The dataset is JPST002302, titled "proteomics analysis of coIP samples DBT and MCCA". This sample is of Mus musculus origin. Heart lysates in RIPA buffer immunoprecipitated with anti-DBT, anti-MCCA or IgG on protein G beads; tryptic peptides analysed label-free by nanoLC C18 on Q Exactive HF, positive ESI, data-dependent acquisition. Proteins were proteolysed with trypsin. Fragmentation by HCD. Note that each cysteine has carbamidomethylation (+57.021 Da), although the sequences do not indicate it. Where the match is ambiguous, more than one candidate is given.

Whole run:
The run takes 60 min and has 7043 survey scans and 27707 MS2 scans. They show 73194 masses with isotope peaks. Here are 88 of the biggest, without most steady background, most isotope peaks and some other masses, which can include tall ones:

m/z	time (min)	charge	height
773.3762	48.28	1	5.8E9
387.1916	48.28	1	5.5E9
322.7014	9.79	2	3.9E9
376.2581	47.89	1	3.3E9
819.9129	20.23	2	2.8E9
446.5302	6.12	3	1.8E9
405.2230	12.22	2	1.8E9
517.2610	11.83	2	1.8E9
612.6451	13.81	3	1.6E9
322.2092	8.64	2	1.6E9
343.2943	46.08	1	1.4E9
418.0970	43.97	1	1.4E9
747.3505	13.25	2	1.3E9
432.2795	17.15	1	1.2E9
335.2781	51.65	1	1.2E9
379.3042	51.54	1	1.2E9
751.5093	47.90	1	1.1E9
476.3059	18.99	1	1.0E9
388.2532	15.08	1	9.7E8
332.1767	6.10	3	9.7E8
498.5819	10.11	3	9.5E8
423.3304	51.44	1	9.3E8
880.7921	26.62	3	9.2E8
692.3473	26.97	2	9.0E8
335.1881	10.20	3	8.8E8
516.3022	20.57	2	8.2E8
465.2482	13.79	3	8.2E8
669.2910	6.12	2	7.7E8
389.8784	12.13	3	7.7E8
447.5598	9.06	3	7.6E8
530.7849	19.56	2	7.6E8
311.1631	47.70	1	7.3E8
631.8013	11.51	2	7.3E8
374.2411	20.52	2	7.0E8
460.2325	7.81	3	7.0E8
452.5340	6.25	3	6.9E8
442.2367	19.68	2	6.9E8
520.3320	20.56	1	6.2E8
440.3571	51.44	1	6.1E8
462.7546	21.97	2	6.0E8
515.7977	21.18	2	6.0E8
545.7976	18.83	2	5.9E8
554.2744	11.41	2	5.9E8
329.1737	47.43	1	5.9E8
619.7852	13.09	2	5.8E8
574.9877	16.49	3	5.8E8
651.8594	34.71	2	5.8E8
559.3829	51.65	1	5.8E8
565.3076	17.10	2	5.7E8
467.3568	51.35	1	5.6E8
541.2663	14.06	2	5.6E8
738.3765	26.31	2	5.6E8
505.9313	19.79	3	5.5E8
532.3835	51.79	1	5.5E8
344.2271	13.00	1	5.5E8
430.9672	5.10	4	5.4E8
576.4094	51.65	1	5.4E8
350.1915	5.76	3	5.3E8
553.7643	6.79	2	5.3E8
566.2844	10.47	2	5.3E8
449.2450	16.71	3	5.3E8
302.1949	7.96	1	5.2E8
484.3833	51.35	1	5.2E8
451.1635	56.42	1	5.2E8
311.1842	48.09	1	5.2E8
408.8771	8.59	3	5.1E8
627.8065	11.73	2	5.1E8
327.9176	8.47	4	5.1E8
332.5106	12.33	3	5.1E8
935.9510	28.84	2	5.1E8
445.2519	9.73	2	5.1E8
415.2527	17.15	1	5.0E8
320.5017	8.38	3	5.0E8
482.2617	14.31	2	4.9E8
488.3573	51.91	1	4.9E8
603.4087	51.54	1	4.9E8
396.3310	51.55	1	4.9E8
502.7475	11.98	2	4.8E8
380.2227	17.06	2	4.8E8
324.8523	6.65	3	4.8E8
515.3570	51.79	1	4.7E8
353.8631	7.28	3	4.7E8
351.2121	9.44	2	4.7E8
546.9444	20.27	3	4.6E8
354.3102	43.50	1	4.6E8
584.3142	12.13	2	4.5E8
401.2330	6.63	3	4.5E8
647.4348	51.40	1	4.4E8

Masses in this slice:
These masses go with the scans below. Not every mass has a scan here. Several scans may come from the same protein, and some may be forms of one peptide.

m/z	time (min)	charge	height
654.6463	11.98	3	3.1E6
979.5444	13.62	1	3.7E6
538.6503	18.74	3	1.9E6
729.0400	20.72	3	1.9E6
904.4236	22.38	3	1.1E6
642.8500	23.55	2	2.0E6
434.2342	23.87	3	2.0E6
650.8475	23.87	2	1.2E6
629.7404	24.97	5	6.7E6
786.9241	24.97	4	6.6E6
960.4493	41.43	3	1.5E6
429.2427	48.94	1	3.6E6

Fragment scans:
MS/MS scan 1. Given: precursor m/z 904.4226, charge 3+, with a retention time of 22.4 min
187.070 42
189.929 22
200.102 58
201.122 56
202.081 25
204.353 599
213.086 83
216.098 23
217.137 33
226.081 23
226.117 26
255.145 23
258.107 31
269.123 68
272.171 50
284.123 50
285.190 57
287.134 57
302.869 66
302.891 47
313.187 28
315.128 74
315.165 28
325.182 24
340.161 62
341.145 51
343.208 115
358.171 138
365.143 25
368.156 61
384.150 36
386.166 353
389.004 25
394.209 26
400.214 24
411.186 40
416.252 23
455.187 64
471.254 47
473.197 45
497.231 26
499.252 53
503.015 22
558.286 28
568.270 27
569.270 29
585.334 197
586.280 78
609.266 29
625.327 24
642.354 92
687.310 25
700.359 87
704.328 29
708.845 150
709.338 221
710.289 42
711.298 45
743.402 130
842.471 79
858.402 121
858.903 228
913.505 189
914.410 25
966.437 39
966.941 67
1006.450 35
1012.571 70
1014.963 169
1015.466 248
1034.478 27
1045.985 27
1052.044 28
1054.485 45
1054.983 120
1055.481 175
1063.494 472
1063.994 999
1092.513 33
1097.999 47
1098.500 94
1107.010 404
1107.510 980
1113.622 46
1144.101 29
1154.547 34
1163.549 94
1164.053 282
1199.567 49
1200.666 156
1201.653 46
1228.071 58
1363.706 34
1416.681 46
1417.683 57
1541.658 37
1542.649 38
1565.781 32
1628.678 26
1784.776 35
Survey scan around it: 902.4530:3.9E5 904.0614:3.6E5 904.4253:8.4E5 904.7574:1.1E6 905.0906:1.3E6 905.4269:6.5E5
Putative IDs:
  N(deam)AAGAISPPSEPSDAITCRDDLEAPR (prob. 0.98)
Identified fragments: b2 at 187.070, internal-AAG at 200.102, y2-NH3 at 255.145, b3 at 258.107, y2 at 272.171, a4 at 287.134, internal-AGAI at 313.187, b4 at 315.128, y3 at 343.208, a5 at 358.171, b5-H2O at 368.156, b5 at 386.166, internal-PPSE at 411.186, a6 at 471.254, b6 at 499.252, a7 at 558.286, b7-H2O at 568.270, y5 at 585.334, b7 at 586.280, y6 at 700.359, y12++ at 708.845, y15++ at 858.402, y15++ iso1 at 858.903, y16-NH3++ at 914.410, y17++ at 966.437, y17++ iso1 at 966.941, b20++ at 1006.450, y18++ at 1014.963, y18++ iso1 at 1015.466, y19-H2O++ at 1054.485, y19++ at 1063.494, y19++ iso1 at 1063.994, y20-H2O++ at 1097.999, y20-NH3++ at 1098.500, y20++ at 1107.010, y20++ iso1 at 1107.510, y21-H2O++ at 1154.547, y21++ at 1163.549, y12 at 1416.681, y12 iso1 at 1417.683

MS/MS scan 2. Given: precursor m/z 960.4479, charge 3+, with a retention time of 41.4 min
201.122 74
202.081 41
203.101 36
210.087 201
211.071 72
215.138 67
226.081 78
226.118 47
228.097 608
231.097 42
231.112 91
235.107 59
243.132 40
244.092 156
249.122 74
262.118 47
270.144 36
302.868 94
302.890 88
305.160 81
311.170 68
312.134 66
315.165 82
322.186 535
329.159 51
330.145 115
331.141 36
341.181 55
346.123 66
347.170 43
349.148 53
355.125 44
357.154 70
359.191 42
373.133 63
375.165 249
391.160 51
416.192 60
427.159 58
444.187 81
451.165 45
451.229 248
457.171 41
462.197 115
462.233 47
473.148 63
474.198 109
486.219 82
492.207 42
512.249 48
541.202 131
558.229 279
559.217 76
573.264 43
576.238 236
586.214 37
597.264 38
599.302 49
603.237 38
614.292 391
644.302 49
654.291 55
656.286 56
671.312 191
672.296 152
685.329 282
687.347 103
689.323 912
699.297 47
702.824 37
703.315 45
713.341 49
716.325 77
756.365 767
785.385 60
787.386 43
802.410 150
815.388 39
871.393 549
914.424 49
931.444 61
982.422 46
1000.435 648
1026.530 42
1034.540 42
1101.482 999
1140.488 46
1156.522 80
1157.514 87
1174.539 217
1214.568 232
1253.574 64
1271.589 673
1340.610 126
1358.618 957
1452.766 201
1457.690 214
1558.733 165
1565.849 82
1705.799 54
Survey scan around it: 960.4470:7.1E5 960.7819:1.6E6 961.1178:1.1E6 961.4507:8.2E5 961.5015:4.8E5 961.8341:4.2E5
Putative IDs:
  (ac)-ANFSNILENEFTVSGLTEDAAYEFR (prob. 0.60)
Identified fragments: internal-TV at 201.122, internal-SN at 202.081, internal-TE-CO at 203.101, b2-H2O at 210.087, b2-NH3 at 211.071, internal-LT at 215.138, internal-EN-H2O at 226.081, y3++ at 226.118, b2 at 228.097, internal-TE at 231.097, internal-FT-H2O at 231.112, internal-FS at 235.107, internal-LE at 243.132, internal-EN at 244.092, internal-FT at 249.122, internal-NF at 262.118, y2-NH3 at 305.160, internal-SNI at 315.165, y2 at 322.186, internal-NFS-H2O at 331.141, internal-TED at 346.123, a3 at 347.170, internal-NFS at 349.148, internal-ENE-H2O at 355.125, b3-H2O at 357.154, internal-SGLT at 359.191, internal-ENE at 373.133, b3 at 375.165, internal-NEF at 391.160, b4-H2O at 444.187, y3 at 451.229, b4 at 462.197, internal-FSNI at 462.233, internal-LENE at 486.219, y8-NH3++ at 492.207, b5-H2O at 558.229, b5-NH3 at 559.217, b5 at 576.238, y4-NH3 at 597.264, y4 at 614.292, b6-H2O at 671.312, b6-NH3 at 672.296, y5 at 685.329, b6 at 689.323, y6 at 756.365, b7-NH3 at 785.385, b7 at 802.410, y7 at 871.393, b8-NH3 at 914.424, b8 at 931.444, y8-H2O at 982.422, y8 at 1000.435, y9 at 1101.482, b10-H2O at 1156.522, b10-NH3 at 1157.514, b10 at 1174.539, y10 at 1214.568, y11-H2O at 1253.574, y11 at 1271.589, y12-H2O at 1340.610, y12 at 1358.618, y13 at 1457.690, y14 at 1558.733, y15 at 1705.799

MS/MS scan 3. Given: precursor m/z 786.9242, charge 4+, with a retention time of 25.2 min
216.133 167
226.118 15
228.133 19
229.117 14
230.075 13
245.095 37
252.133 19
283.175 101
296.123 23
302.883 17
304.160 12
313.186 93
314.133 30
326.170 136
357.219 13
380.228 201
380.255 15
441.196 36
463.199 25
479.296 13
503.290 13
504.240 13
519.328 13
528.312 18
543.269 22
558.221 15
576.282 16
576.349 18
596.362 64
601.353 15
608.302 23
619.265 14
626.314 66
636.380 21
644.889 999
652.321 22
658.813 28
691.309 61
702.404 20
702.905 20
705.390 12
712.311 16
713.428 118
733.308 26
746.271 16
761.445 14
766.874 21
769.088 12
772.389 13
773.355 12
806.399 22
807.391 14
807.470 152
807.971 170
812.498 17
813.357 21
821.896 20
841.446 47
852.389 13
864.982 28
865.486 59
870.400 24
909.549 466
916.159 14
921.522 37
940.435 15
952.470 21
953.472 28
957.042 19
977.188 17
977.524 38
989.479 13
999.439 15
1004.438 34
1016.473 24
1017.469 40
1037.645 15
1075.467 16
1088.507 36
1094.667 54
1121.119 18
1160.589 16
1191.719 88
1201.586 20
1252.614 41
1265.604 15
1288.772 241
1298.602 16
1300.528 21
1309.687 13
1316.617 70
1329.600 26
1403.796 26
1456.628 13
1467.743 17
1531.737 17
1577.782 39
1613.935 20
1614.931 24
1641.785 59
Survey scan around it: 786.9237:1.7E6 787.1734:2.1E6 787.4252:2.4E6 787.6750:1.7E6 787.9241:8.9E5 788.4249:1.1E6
Putative IDs:
  SKPSKPSEPM(ox)FALDPIDPPGKPVPLNITR (prob. 0.99)
Identified fragments: b2 at 216.133, internal-LN at 228.133, internal-LD at 229.117, internal-PM(ox) at 245.095, internal-PPG at 252.133, internal-PGK at 283.175, internal-PSE-H2O at 296.123, b3 at 313.186, internal-PSE at 314.133, internal-LDP at 326.170, y6++ at 357.219, internal-PPGK at 380.228, internal-DPID at 441.196, internal-PM(ox)FA at 463.199, internal-PGKPV at 479.296, y4 at 503.290, y9++ at 519.328, b5 at 528.312, b10++ at 543.269, internal-PSEPM(ox) at 558.221, internal-PM(ox)FAL at 576.282, internal-PPGKPV at 576.349, y11++ at 596.362, internal-PSKPSE at 626.314, y12-NH3++ at 636.380, y12++ at 644.889, b12++ at 652.321, internal-PM(ox)FALD at 691.309, y13++ at 702.404, y13++ iso1 at 702.905, y6 at 713.428, y15++ at 807.470, y15++ iso1 at 807.971, y7 at 812.498, b8 at 841.446, y16++ at 864.982, y8 at 909.549, y17++ at 921.522, y18++ at 957.042, y27+++ at 977.188, y27+++ iso1 at 977.524, y9 at 1037.645, y10 at 1094.667, y11 at 1191.719, y12 at 1288.772, y13 at 1403.796, b14-CH4SO at 1467.743, b14 at 1531.737, y15 at 1613.935, y15 iso1 at 1614.931

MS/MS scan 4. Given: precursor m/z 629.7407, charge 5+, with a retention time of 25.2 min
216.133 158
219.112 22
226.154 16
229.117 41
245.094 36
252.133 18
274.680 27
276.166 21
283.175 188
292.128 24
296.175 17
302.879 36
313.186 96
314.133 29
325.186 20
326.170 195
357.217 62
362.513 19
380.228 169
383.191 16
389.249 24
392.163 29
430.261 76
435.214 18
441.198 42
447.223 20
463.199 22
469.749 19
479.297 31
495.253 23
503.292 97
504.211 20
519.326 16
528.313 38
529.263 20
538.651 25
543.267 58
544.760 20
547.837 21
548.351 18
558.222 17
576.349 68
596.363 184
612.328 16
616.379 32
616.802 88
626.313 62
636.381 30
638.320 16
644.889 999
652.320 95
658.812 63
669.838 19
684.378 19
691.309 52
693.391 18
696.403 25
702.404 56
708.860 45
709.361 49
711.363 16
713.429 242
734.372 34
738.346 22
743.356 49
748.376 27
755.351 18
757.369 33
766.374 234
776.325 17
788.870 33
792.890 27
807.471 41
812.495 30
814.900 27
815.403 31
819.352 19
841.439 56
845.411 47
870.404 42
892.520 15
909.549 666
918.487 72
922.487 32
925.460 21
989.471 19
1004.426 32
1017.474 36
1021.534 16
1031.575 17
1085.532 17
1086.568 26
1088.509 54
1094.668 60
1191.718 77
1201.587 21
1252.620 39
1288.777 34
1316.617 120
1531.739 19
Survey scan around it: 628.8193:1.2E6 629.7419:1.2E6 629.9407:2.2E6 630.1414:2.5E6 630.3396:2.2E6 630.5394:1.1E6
The same neutral mass as scan 3, at another charge and at about the same time. The peaks in common include scan 3's y9++, y10, y11, y11++, y12, y12++, y13++ and y15++.
Putative IDs:
  SKPSKPSEPM(ox)FALDPIDPPGKPVPLNITR (prob. 0.99)
Identified fragments: b2 at 216.133, internal-FA at 219.112, internal-KP at 226.154, internal-LD at 229.117, internal-PM(ox) at 245.094, internal-PPG at 252.133, y2 at 276.166, internal-PGK at 283.175, b3 at 313.186, internal-PSE at 314.133, internal-PLN at 325.186, internal-LDP at 326.170, y6++ at 357.217, b10+++ at 362.513, internal-PPGK at 380.228, b4-NH3 at 383.191, y3 at 389.249, internal-PM(ox)F at 392.163, y12+++ at 430.261, b12+++ at 435.214, internal-DPID at 441.198, internal-FALD at 447.223, internal-PM(ox)FA at 463.199, b9++ at 469.749, internal-PGKPV at 479.297, y4 at 503.292, y9++ at 519.326, b5 at 528.313, y15+++ at 538.651, b10++ at 543.267, y10++ at 547.837, internal-PSEPM(ox) at 558.222, internal-PPGKPV at 576.349, y11++ at 596.363, y5 at 616.379, b11++ at 616.802, internal-PSKPSE at 626.313, y12-NH3++ at 636.381, y12++ at 644.889, b12++ at 652.320, internal-PM(ox)FALD at 691.309, y13-H2O++ at 693.391, y6-NH3 at 696.403, y13++ at 702.404, b13++ at 708.860, b13++ iso1 at 709.361, y6 at 713.429, b14-H2O++ at 757.369, b14++ at 766.374, y15++ at 807.471, y7 at 812.495, b15++ at 814.900, b15++ iso1 at 815.403, b8 at 841.439, y8-NH3 at 892.520, y8 at 909.549, b10-CH4SO at 1021.534, b10 at 1085.532, y10 at 1094.668, y11 at 1191.718, y12 at 1288.777, b14 at 1531.739

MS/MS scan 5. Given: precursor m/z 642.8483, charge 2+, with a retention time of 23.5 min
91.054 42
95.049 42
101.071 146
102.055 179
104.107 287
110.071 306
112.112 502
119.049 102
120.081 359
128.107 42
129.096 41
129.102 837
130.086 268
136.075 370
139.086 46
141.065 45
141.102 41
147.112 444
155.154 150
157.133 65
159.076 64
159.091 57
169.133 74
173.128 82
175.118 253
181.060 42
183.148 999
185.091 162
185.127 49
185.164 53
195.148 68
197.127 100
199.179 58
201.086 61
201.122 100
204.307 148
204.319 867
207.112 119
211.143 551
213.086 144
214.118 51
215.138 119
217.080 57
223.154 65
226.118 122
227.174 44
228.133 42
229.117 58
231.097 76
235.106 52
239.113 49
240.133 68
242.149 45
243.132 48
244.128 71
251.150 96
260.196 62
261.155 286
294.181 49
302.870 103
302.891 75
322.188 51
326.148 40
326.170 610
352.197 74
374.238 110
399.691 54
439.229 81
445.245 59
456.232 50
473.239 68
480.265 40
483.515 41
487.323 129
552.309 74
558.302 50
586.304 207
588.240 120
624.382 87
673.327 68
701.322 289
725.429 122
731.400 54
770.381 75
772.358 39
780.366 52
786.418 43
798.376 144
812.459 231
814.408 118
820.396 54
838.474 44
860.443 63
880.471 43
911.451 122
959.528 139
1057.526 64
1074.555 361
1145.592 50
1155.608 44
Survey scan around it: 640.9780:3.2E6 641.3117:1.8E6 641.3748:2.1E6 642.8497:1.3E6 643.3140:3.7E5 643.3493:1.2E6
Putative IDs:
  (+26)-IADFSTHLINK (prob. 0.75)
Identified fragments: immonium H at 110.071, a1 at 112.112, immonium F at 120.081, y1-H2O at 129.102, y1-NH3 at 130.086, y1 at 147.112, a2 at 183.148, internal-LI-CO at 199.179, internal-FS-CO at 207.112, b2 at 211.143, internal-HL-CO at 223.154, internal-LI at 227.174, internal-IN at 228.133, internal-FS at 235.106, internal-TH at 239.113, y2-NH3 at 244.128, internal-HL at 251.150, y2 at 261.155, b3 at 326.170, internal-THL at 352.197, y3 at 374.238, b7++ at 399.691, internal-STHL at 439.229, a4 at 445.245, b8++ at 456.232, b4 at 473.239, y8++ at 480.265, y4 at 487.323, y5 at 624.382, y6 at 725.429, a7 at 770.381, b7-H2O at 780.366, b7 at 798.376, y7 at 812.459, b8 at 911.451, y8 at 959.528, y9-NH3 at 1057.526, y9 at 1074.555, y10 at 1145.592

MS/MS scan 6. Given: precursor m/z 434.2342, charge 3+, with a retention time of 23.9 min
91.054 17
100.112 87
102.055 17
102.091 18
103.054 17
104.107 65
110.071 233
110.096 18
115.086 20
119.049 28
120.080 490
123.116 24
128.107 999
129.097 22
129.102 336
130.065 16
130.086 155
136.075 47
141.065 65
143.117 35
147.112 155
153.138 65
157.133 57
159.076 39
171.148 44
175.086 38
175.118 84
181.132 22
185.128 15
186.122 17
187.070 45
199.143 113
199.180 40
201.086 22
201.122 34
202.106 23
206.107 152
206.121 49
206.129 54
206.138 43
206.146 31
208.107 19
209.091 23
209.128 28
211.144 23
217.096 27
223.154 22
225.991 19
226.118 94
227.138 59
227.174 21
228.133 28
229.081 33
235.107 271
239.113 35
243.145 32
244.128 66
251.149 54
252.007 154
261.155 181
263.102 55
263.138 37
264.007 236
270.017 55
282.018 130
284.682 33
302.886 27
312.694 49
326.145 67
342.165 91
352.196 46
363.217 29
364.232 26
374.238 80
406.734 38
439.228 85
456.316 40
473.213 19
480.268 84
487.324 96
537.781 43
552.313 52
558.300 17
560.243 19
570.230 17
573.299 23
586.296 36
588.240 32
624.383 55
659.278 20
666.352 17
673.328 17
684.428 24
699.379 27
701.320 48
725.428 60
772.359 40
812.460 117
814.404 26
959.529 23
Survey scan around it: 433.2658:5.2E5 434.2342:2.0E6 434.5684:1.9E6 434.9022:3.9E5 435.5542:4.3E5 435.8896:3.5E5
Putative IDs:
  (ac)-IADFSTHLINK (prob. 0.85)
Identified fragments: immonium H at 110.071, immonium F at 120.080, a1 at 128.107, y1-H2O at 129.102, y1-NH3 at 130.086, y1 at 147.112, internal-AD-CO at 159.076, internal-AD at 187.070, a2 at 199.143, internal-LI-CO at 199.180, b2-H2O at 209.128, internal-FS-H2O at 217.096, internal-HL-CO at 223.154, b2 at 227.138, internal-LI at 227.174, internal-IN at 228.133, internal-FS at 235.107, internal-TH at 239.113, y2-H2O at 243.145, y2-NH3 at 244.128, internal-HL at 251.149, y2 at 261.155, internal-DF at 263.102, y5++ at 312.694, internal-STH at 326.145, b3 at 342.165, internal-THL at 352.196, y6++ at 363.217, internal-HLI at 364.232, y3 at 374.238, y7++ at 406.734, internal-STHL at 439.228, internal-FSTH at 473.213, y8++ at 480.268, y4 at 487.324, y9++ at 537.781, y10++ at 573.299, y5 at 624.383, y6 at 725.428, y7 at 812.460, y8 at 959.529

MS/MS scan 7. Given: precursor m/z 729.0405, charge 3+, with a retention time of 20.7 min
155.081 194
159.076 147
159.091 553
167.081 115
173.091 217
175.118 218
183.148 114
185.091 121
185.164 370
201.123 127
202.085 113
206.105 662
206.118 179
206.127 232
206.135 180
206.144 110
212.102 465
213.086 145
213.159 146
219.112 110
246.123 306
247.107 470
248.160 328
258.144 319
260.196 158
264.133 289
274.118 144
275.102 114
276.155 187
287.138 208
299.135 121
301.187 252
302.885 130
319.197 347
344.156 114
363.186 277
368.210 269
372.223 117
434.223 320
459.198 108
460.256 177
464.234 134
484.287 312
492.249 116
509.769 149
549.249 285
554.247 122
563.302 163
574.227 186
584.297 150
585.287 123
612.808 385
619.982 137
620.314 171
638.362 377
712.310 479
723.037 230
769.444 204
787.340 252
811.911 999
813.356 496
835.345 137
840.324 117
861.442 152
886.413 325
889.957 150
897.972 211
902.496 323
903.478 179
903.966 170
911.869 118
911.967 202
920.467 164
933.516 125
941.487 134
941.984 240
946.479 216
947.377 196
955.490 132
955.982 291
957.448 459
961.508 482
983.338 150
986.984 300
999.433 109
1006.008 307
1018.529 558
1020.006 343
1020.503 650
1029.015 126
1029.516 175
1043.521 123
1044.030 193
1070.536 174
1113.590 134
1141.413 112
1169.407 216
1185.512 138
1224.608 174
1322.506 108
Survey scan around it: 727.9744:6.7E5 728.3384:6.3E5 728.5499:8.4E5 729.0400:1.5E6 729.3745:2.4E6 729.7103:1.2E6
Putative IDs:
  VLDRPGPPEGPLAVSDVTSEK with a sodium ion in place of a proton (+21.982 Da) (unlocalised) (prob. 0.90)
Identified fragments: y3-H2O++ at 173.091, a2 at 185.164, b2 at 213.159, y2-H2O at 258.144, y2 at 276.155, y3 at 363.186, b7++ at 368.210, y4 at 464.234, b4 at 484.287, b10++ at 509.769, y5 at 563.302, y11++ at 584.297, y12++ at 612.808, y18+++ at 619.982, y18+++ iso1 at 620.314, b6 at 638.362, parent-H2O+++ at 723.037, y7 at 787.340, b16++ at 811.911, b17++ at 861.442, y8 at 886.413, b18++ at 911.967, y18-H2O++ at 920.467, a9 at 933.516, b19-H2O++ at 946.479, b19++ at 955.490, y9 at 957.448, b9 at 961.508, y19++ at 986.984, b10 at 1018.529, b20++ at 1020.006, b20++ iso1 at 1020.503, y20++ at 1043.521, y20++ iso1 at 1044.030, y10 at 1070.536, y12 at 1224.608

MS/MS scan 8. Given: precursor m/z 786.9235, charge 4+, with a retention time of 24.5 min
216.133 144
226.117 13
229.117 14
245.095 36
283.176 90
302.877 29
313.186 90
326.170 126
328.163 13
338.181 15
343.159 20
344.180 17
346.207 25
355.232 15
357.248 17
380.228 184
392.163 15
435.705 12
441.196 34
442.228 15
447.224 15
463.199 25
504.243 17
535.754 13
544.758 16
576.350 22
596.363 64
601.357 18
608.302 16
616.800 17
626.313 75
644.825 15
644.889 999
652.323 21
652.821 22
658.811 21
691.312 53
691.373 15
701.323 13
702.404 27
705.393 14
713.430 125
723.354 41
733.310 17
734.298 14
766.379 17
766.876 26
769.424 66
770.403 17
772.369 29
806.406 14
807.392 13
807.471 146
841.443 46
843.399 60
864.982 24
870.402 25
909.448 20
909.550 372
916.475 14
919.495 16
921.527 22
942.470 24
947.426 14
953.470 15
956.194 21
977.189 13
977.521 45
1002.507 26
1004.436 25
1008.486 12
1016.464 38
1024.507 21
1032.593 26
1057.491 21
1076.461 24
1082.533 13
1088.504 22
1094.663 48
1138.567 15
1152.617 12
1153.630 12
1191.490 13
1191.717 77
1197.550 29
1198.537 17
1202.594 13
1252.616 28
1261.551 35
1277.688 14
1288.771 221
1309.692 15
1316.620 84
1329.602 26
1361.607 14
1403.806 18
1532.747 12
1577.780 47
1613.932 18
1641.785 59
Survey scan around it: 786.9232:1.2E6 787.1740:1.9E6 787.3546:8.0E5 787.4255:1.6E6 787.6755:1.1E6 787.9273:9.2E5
The same neutral mass as scan 4, in a different charge state. Recurring here: scan 4's y8, y10, y11, y11++, y12, y12++, y13++ and y15++.
Putative IDs:
  SKPSKPSEPM(ox)FALDPIDPPGKPVPLNITR (prob. 0.99)
Identified fragments: b2 at 216.133, internal-LD at 229.117, internal-PM(ox) at 245.095, internal-PGK at 283.176, b3 at 313.186, internal-LDP at 326.170, internal-PPGK at 380.228, internal-PM(ox)F at 392.163, internal-DPID at 441.196, internal-KPSE at 442.228, internal-FALD at 447.224, internal-PM(ox)FA at 463.199, internal-PPGKPV at 576.350, y11++ at 596.363, b11++ at 616.800, internal-PSKPSE at 626.313, y12++ at 644.889, b12++ at 652.323, b12++ iso1 at 652.821, internal-PM(ox)FALD at 691.312, y13++ at 702.404, y6 at 713.430, b14++ at 766.379, b14++ iso1 at 766.876, y15++ at 807.471, b8 at 841.443, y16++ at 864.982, y8 at 909.550, y17++ at 921.527, y27+++ at 977.189, y27+++ iso1 at 977.521, y10 at 1094.663, y21++ at 1152.617, y11 at 1191.717, y12 at 1288.771, y13 at 1403.806, y15 at 1613.932

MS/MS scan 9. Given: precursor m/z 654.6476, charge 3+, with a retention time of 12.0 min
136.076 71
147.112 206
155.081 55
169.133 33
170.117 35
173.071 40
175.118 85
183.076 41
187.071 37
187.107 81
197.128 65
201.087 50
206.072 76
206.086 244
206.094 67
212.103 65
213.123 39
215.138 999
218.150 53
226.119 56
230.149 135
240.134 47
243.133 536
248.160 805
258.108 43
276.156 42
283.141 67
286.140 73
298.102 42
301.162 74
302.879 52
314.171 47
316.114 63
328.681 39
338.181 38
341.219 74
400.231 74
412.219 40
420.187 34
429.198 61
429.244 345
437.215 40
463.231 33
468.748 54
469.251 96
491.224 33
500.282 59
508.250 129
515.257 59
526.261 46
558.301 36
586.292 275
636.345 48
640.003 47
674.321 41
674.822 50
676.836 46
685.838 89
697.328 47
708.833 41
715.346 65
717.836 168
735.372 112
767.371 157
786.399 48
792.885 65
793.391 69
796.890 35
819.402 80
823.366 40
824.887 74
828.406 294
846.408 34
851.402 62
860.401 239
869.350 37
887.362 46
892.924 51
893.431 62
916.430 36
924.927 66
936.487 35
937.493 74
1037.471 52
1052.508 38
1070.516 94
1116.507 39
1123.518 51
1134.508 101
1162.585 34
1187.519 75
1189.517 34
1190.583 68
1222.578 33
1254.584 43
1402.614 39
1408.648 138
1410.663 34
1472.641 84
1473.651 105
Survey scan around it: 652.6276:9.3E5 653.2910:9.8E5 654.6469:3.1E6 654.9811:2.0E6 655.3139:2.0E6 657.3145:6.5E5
Putative IDs:
  LEADVSGRPPPTM(ox)EW(diox)TK (prob. 0.70)
  LEADVSGRPP(ox)PTMEW(diox)TK (prob. 0.05)
  LEADVSGRPPP(ox)TMEW(diox)TK (prob. 0.05)
The doubt is over which residue is modified.
Identified fragments for the leading candidate: y1 at 147.112, internal-EA-H2O at 183.076, internal-AD at 187.071, internal-VS at 187.107, internal-EA at 201.087, a2 at 215.138, y2-H2O at 230.149, b2 at 243.133, y2 at 248.160, internal-ADV at 286.140, internal-EAD-H2O at 298.102, internal-SGR at 301.162, b3 at 314.171, internal-EAD at 316.114, internal-VSGR at 400.231, b4 at 429.198, y11++ at 674.321, y11++ iso1 at 674.822, y12-CH4SO++ at 685.838, y12-H2O++ at 708.833, y12++ at 717.836, y13-CH4SO++ at 735.372, y13++ at 767.371, y14-CH4SO++ at 792.885, y14-CH4SO++ iso1 at 793.391, y14++ at 824.887, y15-CH4SO++ at 828.406, y15-H2O++ at 851.402, y15++ at 860.401, y16-CH4SO++ at 892.924, y16-CH4SO++ iso1 at 893.431, y16++ at 924.927, y9-CH4SO at 1070.516, y9-H2O at 1116.507, y9 at 1134.508

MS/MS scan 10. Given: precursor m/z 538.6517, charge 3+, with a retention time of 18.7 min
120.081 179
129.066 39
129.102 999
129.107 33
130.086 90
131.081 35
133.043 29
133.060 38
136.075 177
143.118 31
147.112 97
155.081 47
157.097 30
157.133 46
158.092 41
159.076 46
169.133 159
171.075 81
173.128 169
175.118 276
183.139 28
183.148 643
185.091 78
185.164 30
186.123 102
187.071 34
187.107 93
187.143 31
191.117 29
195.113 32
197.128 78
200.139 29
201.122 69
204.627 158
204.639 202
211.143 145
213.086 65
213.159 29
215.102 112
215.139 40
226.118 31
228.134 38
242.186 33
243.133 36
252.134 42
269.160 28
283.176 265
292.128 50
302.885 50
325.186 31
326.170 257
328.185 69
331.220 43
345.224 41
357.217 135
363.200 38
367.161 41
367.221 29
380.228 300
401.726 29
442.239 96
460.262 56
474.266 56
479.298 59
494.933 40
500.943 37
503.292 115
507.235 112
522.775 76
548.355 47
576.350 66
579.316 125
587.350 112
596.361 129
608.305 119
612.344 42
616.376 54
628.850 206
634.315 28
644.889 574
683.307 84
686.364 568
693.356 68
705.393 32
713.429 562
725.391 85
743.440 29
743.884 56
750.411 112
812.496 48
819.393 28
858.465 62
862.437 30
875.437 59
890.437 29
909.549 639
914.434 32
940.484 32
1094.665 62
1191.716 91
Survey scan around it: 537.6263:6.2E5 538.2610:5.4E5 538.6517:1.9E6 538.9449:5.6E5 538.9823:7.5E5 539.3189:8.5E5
Compared with scan 8, the neutral mass is about 1530.73 Da lighter. Recurring here: scan 8's y6, y8, y10, y11, y11++ and y12++.
Putative IDs:
  PIDPPGKPVPLNITR (prob. 0.99)
Identified fragments: y1-NH3 at 158.092, y1 at 175.118, a2 at 183.148, y3-H2O++ at 186.123, b2 at 211.143, internal-PPG at 252.134, internal-PGK at 283.176, internal-PLN at 325.186, b3 at 326.170, y6++ at 357.217, internal-DPPG at 367.161, internal-PPGK at 380.228, b8++ at 401.726, internal-PGKPV at 479.298, y4 at 503.292, internal-PPGKPV at 576.350, y11++ at 596.361, y5 at 616.376, y12++ at 644.889, b7 at 705.393, y6 at 713.429, y7 at 812.496, y8 at 909.549, y10 at 1094.665, y11 at 1191.716

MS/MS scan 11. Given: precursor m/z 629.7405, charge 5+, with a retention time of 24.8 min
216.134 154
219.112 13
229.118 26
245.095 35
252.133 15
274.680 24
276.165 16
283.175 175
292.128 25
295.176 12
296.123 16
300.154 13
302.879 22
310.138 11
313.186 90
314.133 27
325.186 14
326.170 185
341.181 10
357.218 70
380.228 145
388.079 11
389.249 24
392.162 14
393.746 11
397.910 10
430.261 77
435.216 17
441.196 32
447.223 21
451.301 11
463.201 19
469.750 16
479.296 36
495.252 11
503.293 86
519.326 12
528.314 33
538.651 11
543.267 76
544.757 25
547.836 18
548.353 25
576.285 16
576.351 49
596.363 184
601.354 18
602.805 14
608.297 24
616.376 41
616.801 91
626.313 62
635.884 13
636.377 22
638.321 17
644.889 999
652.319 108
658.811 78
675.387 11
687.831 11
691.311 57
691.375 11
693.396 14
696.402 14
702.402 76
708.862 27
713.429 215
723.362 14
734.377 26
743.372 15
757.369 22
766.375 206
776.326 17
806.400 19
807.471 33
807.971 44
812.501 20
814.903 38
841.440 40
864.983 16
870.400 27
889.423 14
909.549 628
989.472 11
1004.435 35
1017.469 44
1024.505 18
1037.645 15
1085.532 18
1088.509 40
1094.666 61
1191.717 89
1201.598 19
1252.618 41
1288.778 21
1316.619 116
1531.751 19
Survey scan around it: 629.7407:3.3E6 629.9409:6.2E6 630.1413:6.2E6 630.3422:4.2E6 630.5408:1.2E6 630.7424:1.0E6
Same precursor as scan 4 and at about the same time. Shared peaks include scan 4's y11, y11++, y12, y12++, y12+++, y13++, y15++ and y15+++.
Putative IDs:
  SKPSKPSEPM(ox)FALDPIDPPGKPVPLNITR (prob. 0.99)
Identified fragments: b2 at 216.134, internal-FA at 219.112, internal-LD at 229.118, internal-PM(ox) at 245.095, internal-PPG at 252.133, y2 at 276.165, internal-PGK at 283.175, b3-H2O at 295.176, internal-PSE-H2O at 296.123, internal-ALD at 300.154, internal-DPP at 310.138, b3 at 313.186, internal-PSE at 314.133, internal-PLN at 325.186, internal-LDP at 326.170, y6++ at 357.218, internal-PPGK at 380.228, y3 at 389.249, internal-PM(ox)F at 392.162, y11+++ at 397.910, y12+++ at 430.261, b12+++ at 435.216, internal-DPID at 441.196, internal-FALD at 447.223, internal-PM(ox)FA at 463.201, b9++ at 469.750, internal-PGKPV at 479.296, y4 at 503.293, y9++ at 519.326, b5 at 528.314, y15+++ at 538.651, b10++ at 543.267, y10++ at 547.836, internal-PM(ox)FAL at 576.285, internal-PPGKPV at 576.351, y11++ at 596.363, y5 at 616.376, b11++ at 616.801, internal-PSKPSE at 626.313, y12-H2O++ at 635.884, y12-NH3++ at 636.377, y12++ at 644.889, b12++ at 652.319, internal-PM(ox)FALD at 691.311, y13-H2O++ at 693.396, y6-NH3 at 696.402, y13++ at 702.402, b13++ at 708.862, y6 at 713.429, b14-H2O++ at 757.369, b14++ at 766.375, y15++ at 807.471, y15++ iso1 at 807.971, y7 at 812.501, b15++ at 814.903, b8 at 841.440, y16++ at 864.983, y8 at 909.549, y9 at 1037.645, b10 at 1085.532, y10 at 1094.666, y11 at 1191.717, y12 at 1288.778, b14 at 1531.751

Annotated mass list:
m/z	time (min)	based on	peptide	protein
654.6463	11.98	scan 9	LEADVSGRPPPTM(ox)EW(diox)TK (site uncertain)	Ttn
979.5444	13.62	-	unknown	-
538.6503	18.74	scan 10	PIDPPGKPVPLNITR	Ttn
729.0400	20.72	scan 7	VLDRPGPPEGPLAVSDVTSEK, carrying a sodium ion in place of a proton (+21.982 Da) at an undetermined site	Ttn
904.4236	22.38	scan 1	N(deam)AAGAISPPSEPSDAITCRDDLEAPR	Ttn
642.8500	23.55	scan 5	(+26)-IADFSTHLINK (uncertain)	Ttn, if the peptide is right
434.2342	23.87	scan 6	(ac)-IADFSTHLINK	Ttn
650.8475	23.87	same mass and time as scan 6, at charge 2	(ac)-IADFSTHLINK	Ttn
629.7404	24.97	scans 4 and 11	SKPSKPSEPM(ox)FALDPIDPPGKPVPLNITR	Ttn
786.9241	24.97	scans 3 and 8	SKPSKPSEPM(ox)FALDPIDPPGKPVPLNITR	Ttn
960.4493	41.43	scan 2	(ac)-ANFSNILENEFTVSGLTEDAAYEFR (uncertain)	Ttn, if the peptide is right
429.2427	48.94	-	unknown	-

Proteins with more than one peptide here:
- Scans 1, 3, 4, 6, 7, 8, 9, 10 and 11: 6 peptides of Titin (Ttn, A2ASS6). These scans cover residues 23131-23159, 23224-23249, 23270-23286, 23301-23311 and 23340-23360 of its 35213 residues. Scans 2 and 5 may belong here too.